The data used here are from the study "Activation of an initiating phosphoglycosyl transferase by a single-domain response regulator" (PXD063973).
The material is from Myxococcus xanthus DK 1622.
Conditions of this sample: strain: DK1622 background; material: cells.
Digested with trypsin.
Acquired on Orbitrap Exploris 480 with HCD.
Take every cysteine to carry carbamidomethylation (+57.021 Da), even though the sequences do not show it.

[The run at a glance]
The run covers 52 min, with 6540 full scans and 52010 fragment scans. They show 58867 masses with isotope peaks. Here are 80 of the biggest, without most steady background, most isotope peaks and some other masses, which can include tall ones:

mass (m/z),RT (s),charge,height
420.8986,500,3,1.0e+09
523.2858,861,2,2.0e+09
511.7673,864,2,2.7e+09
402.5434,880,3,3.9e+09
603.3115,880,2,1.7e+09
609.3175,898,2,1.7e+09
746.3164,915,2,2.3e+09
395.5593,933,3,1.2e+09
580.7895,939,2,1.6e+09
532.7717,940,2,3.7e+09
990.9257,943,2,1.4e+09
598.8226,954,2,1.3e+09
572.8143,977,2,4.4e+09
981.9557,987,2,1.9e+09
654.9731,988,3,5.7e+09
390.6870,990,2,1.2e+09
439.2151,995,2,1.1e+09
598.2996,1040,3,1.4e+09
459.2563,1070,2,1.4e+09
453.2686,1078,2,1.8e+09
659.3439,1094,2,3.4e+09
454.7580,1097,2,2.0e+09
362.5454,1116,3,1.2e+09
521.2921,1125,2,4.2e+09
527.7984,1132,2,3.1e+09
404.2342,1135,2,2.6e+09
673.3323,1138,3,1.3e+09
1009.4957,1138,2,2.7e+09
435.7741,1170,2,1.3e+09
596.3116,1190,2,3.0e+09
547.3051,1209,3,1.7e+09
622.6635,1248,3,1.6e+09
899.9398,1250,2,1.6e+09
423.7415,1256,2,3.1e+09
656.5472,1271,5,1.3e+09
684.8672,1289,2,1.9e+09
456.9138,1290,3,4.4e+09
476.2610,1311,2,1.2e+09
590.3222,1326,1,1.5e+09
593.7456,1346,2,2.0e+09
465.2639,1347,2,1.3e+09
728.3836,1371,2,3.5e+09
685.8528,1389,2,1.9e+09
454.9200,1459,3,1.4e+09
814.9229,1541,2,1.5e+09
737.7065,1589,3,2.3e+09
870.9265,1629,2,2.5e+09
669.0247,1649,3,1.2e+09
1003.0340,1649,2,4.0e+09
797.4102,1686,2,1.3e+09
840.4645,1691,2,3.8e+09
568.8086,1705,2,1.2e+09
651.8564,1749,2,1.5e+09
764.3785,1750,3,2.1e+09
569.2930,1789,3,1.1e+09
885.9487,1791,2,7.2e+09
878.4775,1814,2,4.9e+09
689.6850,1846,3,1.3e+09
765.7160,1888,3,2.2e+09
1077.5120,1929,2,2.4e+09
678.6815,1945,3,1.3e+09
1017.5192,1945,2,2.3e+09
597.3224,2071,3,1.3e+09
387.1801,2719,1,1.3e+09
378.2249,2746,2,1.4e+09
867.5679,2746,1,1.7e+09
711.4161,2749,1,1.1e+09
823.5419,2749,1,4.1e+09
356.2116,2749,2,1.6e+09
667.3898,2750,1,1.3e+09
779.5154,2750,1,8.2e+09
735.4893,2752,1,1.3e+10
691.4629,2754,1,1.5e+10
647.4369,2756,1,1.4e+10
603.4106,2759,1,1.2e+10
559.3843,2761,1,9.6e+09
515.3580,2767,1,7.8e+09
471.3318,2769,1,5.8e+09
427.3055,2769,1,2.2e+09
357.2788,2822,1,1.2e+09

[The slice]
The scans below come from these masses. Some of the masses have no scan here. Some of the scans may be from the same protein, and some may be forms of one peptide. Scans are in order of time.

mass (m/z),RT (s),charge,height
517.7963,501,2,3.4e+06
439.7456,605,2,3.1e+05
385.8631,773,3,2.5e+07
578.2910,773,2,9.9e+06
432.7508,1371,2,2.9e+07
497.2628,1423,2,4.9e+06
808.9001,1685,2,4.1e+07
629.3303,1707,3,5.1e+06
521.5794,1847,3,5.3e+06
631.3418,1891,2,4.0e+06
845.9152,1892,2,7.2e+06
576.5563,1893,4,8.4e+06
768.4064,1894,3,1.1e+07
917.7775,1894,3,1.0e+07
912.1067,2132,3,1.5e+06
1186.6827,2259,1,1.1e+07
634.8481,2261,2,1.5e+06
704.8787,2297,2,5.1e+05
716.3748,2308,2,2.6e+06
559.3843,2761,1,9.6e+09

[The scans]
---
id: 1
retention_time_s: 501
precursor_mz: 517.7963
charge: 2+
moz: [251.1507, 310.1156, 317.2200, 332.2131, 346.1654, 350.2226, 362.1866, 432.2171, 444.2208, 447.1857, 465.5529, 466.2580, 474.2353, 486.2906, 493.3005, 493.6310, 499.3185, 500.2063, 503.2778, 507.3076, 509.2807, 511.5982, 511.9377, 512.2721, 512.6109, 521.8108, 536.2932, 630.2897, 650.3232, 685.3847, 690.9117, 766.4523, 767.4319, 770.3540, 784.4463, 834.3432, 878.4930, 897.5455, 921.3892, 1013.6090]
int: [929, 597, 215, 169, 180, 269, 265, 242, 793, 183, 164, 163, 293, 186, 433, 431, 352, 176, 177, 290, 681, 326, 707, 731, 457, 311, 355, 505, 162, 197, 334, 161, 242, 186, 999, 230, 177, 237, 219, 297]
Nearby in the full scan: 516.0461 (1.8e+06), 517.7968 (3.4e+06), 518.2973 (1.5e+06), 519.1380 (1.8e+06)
Ranked matches:
* HIVADARPR [90%]
Assignments:
251.1507 → b2
332.2131 → b3-H2O
350.2226 → b3
499.3185 → y4
509.2807 → precursor-NH3^2
536.2932 → b5
685.3847 → y6
766.4523 → y7-H2O
767.4319 → y7-NH3
784.4463 → y7
897.5455 → y8

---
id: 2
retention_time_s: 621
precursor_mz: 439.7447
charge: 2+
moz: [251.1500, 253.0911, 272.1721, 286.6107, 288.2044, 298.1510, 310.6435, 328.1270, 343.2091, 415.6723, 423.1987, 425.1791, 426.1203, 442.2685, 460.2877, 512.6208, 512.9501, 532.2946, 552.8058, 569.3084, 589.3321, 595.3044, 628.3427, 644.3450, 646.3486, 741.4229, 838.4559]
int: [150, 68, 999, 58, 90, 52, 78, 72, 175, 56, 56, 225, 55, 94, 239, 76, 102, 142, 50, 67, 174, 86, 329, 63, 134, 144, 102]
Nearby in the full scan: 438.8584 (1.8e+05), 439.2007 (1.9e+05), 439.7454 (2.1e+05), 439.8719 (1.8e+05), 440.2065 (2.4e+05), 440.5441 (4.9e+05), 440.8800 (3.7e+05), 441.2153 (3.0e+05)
Against scan 1, the neutral mass is about 156.10 Da lighter. The peaks in common include scan 1's b2. Shifted by that mass: scan 1's y4 to 343.2091 (y3 here), y7 to 628.3427 (y6 here).
Ranked matches:
* HIVADARP [95%]
Assignments:
251.1500 → b2
272.1721 → y2
343.2091 → y3
628.3427 → y6
741.4229 → y7

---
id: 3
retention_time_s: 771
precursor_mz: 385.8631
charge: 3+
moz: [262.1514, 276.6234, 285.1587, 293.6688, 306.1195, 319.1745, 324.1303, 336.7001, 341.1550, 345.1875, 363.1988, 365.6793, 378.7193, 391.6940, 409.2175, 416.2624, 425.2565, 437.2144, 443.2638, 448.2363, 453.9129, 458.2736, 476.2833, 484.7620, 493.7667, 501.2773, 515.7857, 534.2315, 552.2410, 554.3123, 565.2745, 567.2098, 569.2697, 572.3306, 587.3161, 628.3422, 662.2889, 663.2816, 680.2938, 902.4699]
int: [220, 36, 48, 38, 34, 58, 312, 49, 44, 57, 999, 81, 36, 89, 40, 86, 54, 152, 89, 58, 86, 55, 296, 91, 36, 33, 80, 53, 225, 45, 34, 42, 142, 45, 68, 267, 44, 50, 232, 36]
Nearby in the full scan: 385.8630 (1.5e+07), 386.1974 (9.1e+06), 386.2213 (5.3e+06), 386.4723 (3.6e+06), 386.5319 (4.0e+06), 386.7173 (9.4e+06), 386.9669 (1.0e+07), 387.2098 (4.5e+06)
Ranked matches:
* GHEIDQLTSR [99%]
Assignments:
262.1514 → y2
276.6234 → b5^2
293.6688 → y5-H2O^2
306.1195 → b3-H2O
324.1303 → b3
345.1875 → y3-H2O
363.1988 → y3
409.2175 → a4
437.2144 → b4
458.2736 → y4-H2O
476.2833 → y4
534.2315 → b5-H2O
552.2410 → b5
587.3161 → y5-NH3
662.2889 → b6-H2O
680.2938 → b6

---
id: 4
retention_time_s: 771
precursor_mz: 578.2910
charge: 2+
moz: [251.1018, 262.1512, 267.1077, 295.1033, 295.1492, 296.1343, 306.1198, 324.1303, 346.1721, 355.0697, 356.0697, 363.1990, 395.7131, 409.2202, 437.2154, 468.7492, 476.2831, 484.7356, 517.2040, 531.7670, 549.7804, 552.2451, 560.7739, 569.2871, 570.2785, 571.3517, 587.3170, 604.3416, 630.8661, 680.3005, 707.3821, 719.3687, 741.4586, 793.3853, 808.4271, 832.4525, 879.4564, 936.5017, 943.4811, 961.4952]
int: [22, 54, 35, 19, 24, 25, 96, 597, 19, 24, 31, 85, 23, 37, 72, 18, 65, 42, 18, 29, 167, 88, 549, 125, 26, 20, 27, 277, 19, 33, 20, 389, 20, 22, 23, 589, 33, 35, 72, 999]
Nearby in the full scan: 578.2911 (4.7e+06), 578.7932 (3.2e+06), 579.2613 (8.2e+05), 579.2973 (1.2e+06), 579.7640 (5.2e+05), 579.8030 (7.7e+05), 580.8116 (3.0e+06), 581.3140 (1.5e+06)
Same neutral mass as scan 3, at another charge and at about the same time. The peaks in common include scan 3's b3, b4, b5, b6, y2, y3 and y4.
Ranked matches:
* GHEIDQLTSR [99%]
Assignments:
262.1512 → y2
267.1077 → internal HE
296.1343 → a3
306.1198 → b3-H2O
324.1303 → b3
346.1721 → y3-NH3
363.1990 → y3
409.2202 → a4
437.2154 → b4
476.2831 → y4
549.7804 → y9^2
552.2451 → b5
569.2871 → precursor-H2O^2
587.3170 → y5-NH3
604.3416 → y5
680.3005 → b6
719.3687 → y6
793.3853 → b7
832.4525 → y7
943.4811 → y8-H2O
961.4952 → y8

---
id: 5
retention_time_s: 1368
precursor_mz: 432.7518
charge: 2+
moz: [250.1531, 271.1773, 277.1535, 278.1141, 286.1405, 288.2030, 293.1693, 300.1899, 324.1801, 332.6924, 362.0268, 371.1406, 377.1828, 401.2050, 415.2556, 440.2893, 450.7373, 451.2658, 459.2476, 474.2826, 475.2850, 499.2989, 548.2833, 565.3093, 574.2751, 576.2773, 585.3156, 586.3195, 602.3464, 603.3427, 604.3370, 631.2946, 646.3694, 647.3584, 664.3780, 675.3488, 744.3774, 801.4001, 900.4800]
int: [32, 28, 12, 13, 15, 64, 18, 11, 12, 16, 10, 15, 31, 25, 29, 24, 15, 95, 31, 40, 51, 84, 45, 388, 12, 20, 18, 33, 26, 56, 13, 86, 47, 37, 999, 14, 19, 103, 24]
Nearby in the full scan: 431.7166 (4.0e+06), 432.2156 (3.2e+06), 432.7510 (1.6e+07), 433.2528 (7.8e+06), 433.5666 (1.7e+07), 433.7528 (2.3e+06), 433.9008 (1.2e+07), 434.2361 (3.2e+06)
Ranked matches:
* SIVNYLR [99%]
Assignments:
271.1773 → y2-NH3
277.1535 → internal YL
278.1141 → internal NY
288.2030 → y2
300.1899 → b3
324.1801 → y5-NH3^2
332.6924 → y5^2
377.1828 → internal VNY
451.2658 → y3
548.2833 → y4-NH3
565.3093 → y4
664.3780 → y5
Probable co-eluting peptide: LVGEVGLGDFHR, 3+, precursor 433.57. Ions: y3 459.2476, y4 574.2751, y5 631.2946, y6 744.3774, y7 801.4001

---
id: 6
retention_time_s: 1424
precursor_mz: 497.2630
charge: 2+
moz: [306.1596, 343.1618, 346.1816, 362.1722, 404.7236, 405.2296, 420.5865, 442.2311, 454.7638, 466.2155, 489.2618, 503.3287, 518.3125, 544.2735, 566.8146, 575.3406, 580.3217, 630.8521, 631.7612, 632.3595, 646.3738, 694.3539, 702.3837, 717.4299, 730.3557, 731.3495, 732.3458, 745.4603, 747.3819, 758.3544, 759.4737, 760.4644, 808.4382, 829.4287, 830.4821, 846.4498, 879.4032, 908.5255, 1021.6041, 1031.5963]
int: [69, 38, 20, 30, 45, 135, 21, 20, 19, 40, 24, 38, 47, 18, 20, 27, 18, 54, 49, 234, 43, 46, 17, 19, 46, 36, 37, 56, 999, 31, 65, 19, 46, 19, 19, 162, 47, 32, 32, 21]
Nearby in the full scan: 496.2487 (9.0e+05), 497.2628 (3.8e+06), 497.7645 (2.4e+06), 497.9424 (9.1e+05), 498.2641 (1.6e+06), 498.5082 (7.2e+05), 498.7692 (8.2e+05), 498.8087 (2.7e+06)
Ranked matches:
* FVDNLVMR [99%]
Assignments:
306.1596 → y2
343.1618 → internal DNL
362.1722 → b3
405.2296 → y3
442.2311 → internal VDNL
518.3125 → y4
632.3595 → y5
730.3557 → y6-NH3
747.3819 → y6
829.4287 → y7-NH3
846.4498 → y7

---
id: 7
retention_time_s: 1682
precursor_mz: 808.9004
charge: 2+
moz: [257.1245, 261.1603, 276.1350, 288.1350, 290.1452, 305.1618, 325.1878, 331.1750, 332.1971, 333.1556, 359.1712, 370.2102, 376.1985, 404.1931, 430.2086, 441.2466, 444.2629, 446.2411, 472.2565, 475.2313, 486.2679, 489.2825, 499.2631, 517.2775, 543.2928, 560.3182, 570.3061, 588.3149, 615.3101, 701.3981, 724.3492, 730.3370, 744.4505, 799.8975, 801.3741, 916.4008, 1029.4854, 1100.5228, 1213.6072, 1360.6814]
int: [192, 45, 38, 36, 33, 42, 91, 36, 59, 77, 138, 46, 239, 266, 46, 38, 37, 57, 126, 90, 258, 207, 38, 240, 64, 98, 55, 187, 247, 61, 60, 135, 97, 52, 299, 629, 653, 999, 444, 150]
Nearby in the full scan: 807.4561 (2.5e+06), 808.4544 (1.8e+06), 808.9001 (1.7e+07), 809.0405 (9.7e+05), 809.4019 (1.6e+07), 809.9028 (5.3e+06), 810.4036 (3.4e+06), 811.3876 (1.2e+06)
Ranked matches:
* AGGAFLALDADEPVDR [99%]
Assignments:
257.1245 → b4
261.1603 → internal FL
276.1350 → internal GAF
290.1452 → y2
332.1971 → internal AFL
333.1556 → internal GGAF
376.1985 → a5
404.1931 → b5
486.2679 → y4
489.2825 → a6
499.2631 → b6-H2O
517.2775 → b6
560.3182 → a7
570.3061 → b7-H2O
588.3149 → b7
615.3101 → y5
701.3981 → b8
730.3370 → y6
799.8975 → precursor-H2O^2
801.3741 → y7
916.4008 → y8
1029.4854 → y9
1100.5228 → y10
1213.6072 → y11
1360.6814 → y12

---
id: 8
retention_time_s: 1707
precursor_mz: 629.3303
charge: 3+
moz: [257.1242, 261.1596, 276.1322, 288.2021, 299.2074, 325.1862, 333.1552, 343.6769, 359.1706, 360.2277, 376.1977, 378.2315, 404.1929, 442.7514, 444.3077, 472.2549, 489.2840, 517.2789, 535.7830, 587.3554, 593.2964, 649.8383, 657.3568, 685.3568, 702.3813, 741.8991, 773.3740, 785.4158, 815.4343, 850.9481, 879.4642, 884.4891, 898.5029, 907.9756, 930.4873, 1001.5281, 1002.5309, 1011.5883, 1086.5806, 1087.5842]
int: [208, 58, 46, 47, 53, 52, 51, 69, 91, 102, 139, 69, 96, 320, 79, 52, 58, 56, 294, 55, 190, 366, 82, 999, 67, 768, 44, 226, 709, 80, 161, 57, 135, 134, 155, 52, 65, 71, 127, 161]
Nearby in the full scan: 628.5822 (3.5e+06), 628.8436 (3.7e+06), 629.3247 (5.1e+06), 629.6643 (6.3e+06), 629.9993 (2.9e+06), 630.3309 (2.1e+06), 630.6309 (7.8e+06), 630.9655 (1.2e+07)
Relative to scan 7, the neutral mass is about 269.18 Da heavier. Shared peaks include scan 7's b4, b5 and b6. Moved by the same mass: that scan's y5 to 884.4891 (y7 here).
Ranked matches:
* AGGAFLALDADEPVDRLR [99%]
Assignments:
257.1242 → b4
261.1596 → internal FL
276.1322 → internal GAF
288.2021 → y2
333.1552 → internal GGAF
376.1977 → a5
378.2315 → y6^2
404.1929 → b5
442.7514 → y7^2
444.3077 → y3
489.2840 → a6
517.2789 → b6
535.7830 → y9^2
593.2964 → y10^2
649.8383 → y11^2
685.3568 → y12^2
741.8991 → y13^2
815.4343 → y14^2
850.9481 → y15^2
879.4642 → y16^2
884.4891 → y7
907.9756 → y17^2
Probable co-eluting peptide: AVGVDLDGELLR, 2+, precursor 628.85. Ions: y5 587.3554, y6 702.3813, y8 930.4873, y10 1086.5806

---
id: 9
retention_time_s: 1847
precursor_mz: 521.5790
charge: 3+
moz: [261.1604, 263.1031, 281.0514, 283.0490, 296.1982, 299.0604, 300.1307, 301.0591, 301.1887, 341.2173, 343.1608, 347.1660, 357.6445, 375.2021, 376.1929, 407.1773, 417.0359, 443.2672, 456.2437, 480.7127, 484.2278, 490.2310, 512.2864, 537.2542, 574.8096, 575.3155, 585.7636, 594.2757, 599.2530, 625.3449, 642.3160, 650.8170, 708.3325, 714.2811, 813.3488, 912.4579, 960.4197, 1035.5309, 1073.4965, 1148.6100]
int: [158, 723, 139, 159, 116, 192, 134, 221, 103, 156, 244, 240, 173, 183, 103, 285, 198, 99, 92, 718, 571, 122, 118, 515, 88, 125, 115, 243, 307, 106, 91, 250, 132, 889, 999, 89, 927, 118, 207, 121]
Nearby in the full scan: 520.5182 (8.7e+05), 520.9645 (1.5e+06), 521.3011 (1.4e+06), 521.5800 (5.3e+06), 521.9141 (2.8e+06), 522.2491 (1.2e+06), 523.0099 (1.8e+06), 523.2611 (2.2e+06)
Ranked matches:
* FDLNLFVDDHGDR [99%]
Assignments:
261.1604 → internal LF
263.1031 → b2
300.1307 → y5^2
341.2173 → internal LNL
343.1608 → internal DLN
347.1660 → y3
357.6445 → y6^2
375.2021 → internal NLF
407.1773 → y7^2
456.2437 → internal DLNL
480.7127 → y8^2
484.2278 → y4
490.2310 → b4
537.2542 → y9^2
585.7636 → y10-NH3^2
594.2757 → y10^2
599.2530 → y5
650.8170 → y11^2
708.3325 → y12^2
714.2811 → y6
813.3488 → y7
960.4197 → y8
1073.4965 → y9

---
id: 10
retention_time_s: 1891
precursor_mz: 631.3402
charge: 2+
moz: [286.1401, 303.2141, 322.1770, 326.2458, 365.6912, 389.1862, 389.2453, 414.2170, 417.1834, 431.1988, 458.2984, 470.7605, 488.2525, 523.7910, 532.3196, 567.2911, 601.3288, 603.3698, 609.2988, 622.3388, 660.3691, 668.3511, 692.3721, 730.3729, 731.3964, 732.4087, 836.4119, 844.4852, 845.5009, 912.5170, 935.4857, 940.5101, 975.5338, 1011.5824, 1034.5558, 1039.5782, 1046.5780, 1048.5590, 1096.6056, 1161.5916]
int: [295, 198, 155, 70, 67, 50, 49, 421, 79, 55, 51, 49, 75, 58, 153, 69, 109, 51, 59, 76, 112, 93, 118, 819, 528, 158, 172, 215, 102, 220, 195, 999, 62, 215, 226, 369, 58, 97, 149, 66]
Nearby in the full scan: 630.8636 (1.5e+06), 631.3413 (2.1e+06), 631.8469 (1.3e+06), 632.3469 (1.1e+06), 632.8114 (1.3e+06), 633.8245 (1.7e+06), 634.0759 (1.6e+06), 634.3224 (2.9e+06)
Ranked matches:
* TRTELEPLVGF [99%]
Assignments:
322.1770 → y3
365.6912 → b6^2
414.2170 → b7^2
470.7605 → b8^2
488.2525 → b4
532.3196 → y5
601.3288 → b5
622.3388 → precursor-H2O^2
730.3729 → b6
912.5170 → a8
940.5101 → b8
1011.5824 → a9
1039.5782 → b9
1096.6056 → b10

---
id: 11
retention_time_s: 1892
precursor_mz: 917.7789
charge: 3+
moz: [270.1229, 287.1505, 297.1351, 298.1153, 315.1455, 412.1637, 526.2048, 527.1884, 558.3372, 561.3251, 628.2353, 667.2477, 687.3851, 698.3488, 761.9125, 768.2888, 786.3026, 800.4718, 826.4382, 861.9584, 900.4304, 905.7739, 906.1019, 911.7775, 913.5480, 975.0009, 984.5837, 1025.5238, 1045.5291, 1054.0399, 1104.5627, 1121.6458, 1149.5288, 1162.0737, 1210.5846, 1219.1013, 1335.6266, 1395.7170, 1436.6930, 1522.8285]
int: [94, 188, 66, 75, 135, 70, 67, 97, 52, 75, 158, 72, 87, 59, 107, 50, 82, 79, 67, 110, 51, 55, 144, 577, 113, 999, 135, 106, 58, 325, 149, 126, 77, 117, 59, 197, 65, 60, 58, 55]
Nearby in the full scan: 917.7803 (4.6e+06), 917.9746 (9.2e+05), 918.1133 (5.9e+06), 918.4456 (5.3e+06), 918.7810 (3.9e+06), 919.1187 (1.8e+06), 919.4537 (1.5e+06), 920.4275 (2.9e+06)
Ranked matches:
* QWNDTGTPEAEGACLHALIEAQALR [99%]
Assignments:
287.1505 → a2
297.1351 → b2-H2O
298.1153 → b2-NH3
315.1455 → b2
412.1637 → b3-NH3
526.2048 → b4-H2O
527.1884 → b4-NH3
558.3372 → y5
561.3251 → y10^2
628.2353 → b5-NH3
687.3851 → y6
761.9125 → y14^2
786.3026 → b7-NH3
800.4718 → y7
826.4382 → y15^2
861.9584 → y16^2
911.7775 → precursor-H2O^3
913.5480 → y8
975.0009 → y18^2
984.5837 → y9
1025.5238 → y19^2
1045.5291 → y20-NH3^2
1054.0399 → y20^2
1104.5627 → y21^2
1121.6458 → y10
1162.0737 → y22^2
1210.5846 → y23-NH3^2
1219.1013 → y23^2
1522.8285 → y14

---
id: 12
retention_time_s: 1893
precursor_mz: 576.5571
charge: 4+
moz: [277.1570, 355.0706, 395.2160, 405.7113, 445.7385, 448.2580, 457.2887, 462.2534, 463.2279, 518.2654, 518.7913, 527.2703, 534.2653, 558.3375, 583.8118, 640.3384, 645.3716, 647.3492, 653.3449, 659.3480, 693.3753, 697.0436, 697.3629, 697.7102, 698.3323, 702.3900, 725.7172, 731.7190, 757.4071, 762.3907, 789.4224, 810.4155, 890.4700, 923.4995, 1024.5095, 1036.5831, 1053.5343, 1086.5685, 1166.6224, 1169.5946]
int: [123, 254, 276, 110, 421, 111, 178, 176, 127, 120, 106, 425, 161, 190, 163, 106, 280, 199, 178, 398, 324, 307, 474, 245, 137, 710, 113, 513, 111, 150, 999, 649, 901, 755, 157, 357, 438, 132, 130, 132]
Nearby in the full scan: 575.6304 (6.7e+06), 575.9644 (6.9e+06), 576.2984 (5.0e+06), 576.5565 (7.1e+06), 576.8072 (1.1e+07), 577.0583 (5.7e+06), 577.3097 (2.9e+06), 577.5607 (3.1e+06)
Ranked matches:
* DVLPDHLAYILYTSGSTGRPK [99%]
Assignments:
277.1570 → internal YI
395.2160 → y8^2
445.7385 → y9^2
457.2887 → y4
463.2279 → internal LPDH
518.2654 → y10-H2O^2
527.2703 → y10^2
534.2653 → internal PDHLA
558.3375 → y5
583.8118 → y11^2
645.3716 → y6
659.3480 → y18^3
697.0436 → y19^3
702.3900 → y7
757.4071 → y14^2
789.4224 → y8
890.4700 → y9
1024.5095 → b9
1053.5343 → y10
1166.6224 → y11

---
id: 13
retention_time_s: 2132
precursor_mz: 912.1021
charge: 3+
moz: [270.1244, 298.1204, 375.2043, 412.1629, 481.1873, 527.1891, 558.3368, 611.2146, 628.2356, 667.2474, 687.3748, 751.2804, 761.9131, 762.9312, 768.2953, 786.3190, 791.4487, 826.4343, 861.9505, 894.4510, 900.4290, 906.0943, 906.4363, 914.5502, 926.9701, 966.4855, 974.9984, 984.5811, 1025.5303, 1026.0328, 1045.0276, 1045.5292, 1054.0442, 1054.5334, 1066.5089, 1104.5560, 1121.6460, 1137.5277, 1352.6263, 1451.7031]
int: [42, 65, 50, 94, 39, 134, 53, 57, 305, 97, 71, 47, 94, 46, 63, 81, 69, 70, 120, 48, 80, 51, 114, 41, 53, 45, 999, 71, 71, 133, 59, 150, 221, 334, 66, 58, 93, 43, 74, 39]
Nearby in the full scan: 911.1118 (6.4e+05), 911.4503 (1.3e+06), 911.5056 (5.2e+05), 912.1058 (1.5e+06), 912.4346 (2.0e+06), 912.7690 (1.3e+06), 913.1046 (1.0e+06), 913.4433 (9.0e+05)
Against scan 11, the neutral mass is about 17.03 Da lighter. The peaks in common include that scan's y10, y14^2, y15^2, y16^2, y18^2, y19^2, y20^2 and y21^2. Moved by the same mass: that scan's b2 to 298.1204.
Ranked matches:
* [Gln->pyro-Glu]-QWNDTGTPEAEGACLHALIEAQALR [99%]
Assignments:
270.1244 → a2
298.1204 → b2
412.1629 → b3
527.1891 → b4
558.3368 → y5
611.2146 → b5-NH3
628.2356 → b5
667.2474 → b6-H2O
687.3748 → y6
761.9131 → y14^2
768.2953 → b7-H2O
786.3190 → b7
826.4343 → y15^2
861.9505 → y16^2
906.0943 → precursor-H2O^3
906.4363 → precursor-NH3^3
966.4855 → y18-NH3^2
974.9984 → y18^2
984.5811 → y9
1025.5303 → y19^2
1026.0328 → y19^2+i
1045.0276 → y20-H2O^2
1045.5292 → y20-NH3^2
1054.0442 → y20^2
1104.5560 → y21^2
1121.6460 → y10

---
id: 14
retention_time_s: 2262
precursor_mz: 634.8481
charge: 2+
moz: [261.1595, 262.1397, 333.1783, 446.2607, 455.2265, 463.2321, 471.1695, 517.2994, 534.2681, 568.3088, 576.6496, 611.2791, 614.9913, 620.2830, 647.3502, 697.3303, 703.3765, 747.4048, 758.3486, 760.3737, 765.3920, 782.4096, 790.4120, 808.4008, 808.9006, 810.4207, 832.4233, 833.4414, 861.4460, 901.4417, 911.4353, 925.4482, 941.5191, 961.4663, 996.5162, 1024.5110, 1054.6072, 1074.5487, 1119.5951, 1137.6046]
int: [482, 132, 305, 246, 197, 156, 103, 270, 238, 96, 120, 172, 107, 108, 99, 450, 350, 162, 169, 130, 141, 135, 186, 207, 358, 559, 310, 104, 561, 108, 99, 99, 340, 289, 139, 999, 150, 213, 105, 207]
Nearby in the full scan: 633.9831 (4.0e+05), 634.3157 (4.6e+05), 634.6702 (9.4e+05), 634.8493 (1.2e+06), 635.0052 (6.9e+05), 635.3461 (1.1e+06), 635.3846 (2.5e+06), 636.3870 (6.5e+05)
Ranked matches:
* DVLPDHLAYIL [99%]
Assignments:
463.2321 → internal LPDH
534.2681 → internal PDHLA
697.3303 → internal PDHLAY
790.4120 → b7
861.4460 → b8
941.5191 → y8
996.5162 → a9
1024.5110 → b9
1054.6072 → y9
1119.5951 → b10-H2O
1137.6046 → b10

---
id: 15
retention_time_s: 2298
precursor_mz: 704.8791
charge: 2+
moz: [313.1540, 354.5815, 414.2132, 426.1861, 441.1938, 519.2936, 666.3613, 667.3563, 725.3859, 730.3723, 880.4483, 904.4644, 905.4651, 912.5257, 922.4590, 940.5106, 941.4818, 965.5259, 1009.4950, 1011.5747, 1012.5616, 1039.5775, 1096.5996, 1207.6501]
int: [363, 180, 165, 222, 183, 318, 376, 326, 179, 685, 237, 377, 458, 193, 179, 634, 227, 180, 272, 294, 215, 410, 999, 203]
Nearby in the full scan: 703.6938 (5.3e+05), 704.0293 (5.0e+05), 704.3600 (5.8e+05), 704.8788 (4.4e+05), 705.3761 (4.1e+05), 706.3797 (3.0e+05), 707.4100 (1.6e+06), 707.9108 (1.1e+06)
Relative to scan 10, the neutral mass is about 147.08 Da heavier. Shared peaks include scan 10's b6, b7^2, b8, b9 and b10.
Ranked matches:
* TRTELEPLVGFF [90%]
Assignments:
313.1540 → y2
414.2132 → b7^2
730.3723 → b6
940.5106 → b8
1039.5775 → b9
1096.5996 → b10

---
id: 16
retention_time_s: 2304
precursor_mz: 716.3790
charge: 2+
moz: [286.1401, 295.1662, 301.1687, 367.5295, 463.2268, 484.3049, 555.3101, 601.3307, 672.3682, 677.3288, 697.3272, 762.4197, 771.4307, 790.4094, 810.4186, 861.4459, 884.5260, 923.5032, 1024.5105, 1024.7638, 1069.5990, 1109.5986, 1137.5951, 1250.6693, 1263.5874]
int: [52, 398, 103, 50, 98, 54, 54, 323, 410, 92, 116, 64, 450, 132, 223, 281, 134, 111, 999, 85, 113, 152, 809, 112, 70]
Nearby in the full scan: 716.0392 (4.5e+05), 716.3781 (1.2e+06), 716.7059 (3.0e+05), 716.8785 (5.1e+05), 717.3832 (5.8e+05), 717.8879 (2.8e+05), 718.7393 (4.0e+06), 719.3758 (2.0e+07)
Compared with scan 14, this peptide measures about 163.06 Da heavier. The peaks in common include that scan's b7, b8, b9 and b10.
Ranked matches:
* DVLPDHLAYILY [98%]
Assignments:
295.1662 → y2
463.2268 → internal LPDH
677.3288 → b6
697.3272 → internal PDHLAY
762.4197 → a7
790.4094 → b7
861.4459 → b8
1024.5105 → b9
1109.5986 → a10
1137.5951 → b10
1250.6693 → b11

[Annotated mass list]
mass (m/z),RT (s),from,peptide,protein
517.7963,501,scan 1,HIVADARPR,Non-ribosomal peptide synthetase (Q1D4F2)
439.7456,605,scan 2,HIVADARP,Non-ribosomal peptide synthetase (Q1D4F2)
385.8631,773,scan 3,GHEIDQLTSR,Non-ribosomal peptide synthetase (Q1D4F2)
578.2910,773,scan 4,GHEIDQLTSR,Non-ribosomal peptide synthetase (Q1D4F2)
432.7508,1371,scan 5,SIVNYLR,Non-ribosomal peptide synthetase (Q1D4F2)
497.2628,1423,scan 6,FVDNLVMR,Non-ribosomal peptide synthetase (Q1D4F2)
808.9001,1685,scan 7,AGGAFLALDADEPVDR,Non-ribosomal peptide synthetase (Q1D4F2)
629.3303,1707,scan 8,AGGAFLALDADEPVDRLR,Non-ribosomal peptide synthetase (Q1D4F2)
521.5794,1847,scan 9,FDLNLFVDDHGDR,Non-ribosomal peptide synthetase (Q1D4F2)
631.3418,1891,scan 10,TRTELEPLVGF,Non-ribosomal peptide synthetase (Q1D4F2)
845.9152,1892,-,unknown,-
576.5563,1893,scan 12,DVLPDHLAYILYTSGSTGRPK,Non-ribosomal peptide synthetase (Q1D4F2)
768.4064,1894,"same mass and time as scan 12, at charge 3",DVLPDHLAYILYTSGSTGRPK,Non-ribosomal peptide synthetase (Q1D4F2)
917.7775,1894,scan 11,QWNDTGTPEAEGACLHALIEAQALR,Non-ribosomal peptide synthetase (Q1D4F2)
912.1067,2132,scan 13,[Gln->pyro-Glu]-QWNDTGTPEAEGACLHALIEAQALR,Non-ribosomal peptide synthetase (Q1D4F2)
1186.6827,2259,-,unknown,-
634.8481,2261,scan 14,DVLPDHLAYIL,Non-ribosomal peptide synthetase (Q1D4F2)
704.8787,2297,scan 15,TRTELEPLVGFF,Non-ribosomal peptide synthetase (Q1D4F2)
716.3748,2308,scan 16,DVLPDHLAYILY,Non-ribosomal peptide synthetase (Q1D4F2)
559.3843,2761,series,"likely a PEG-type polymer or detergent, one of a series with steps of C2H4O",-

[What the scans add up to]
- Scans 1, 2, 3, 4, 5, 6, 7, 8, 9, 10, 11, 12, 13, 14, 15 and 16: 14 peptides of Non-ribosomal peptide synthetase (MXAN_4296, Q1D4F2). These scans cover residues 349-367, 450-462, 518-542, 603-629, 670-690, 698-704 and 749-758 of its 1435 residues.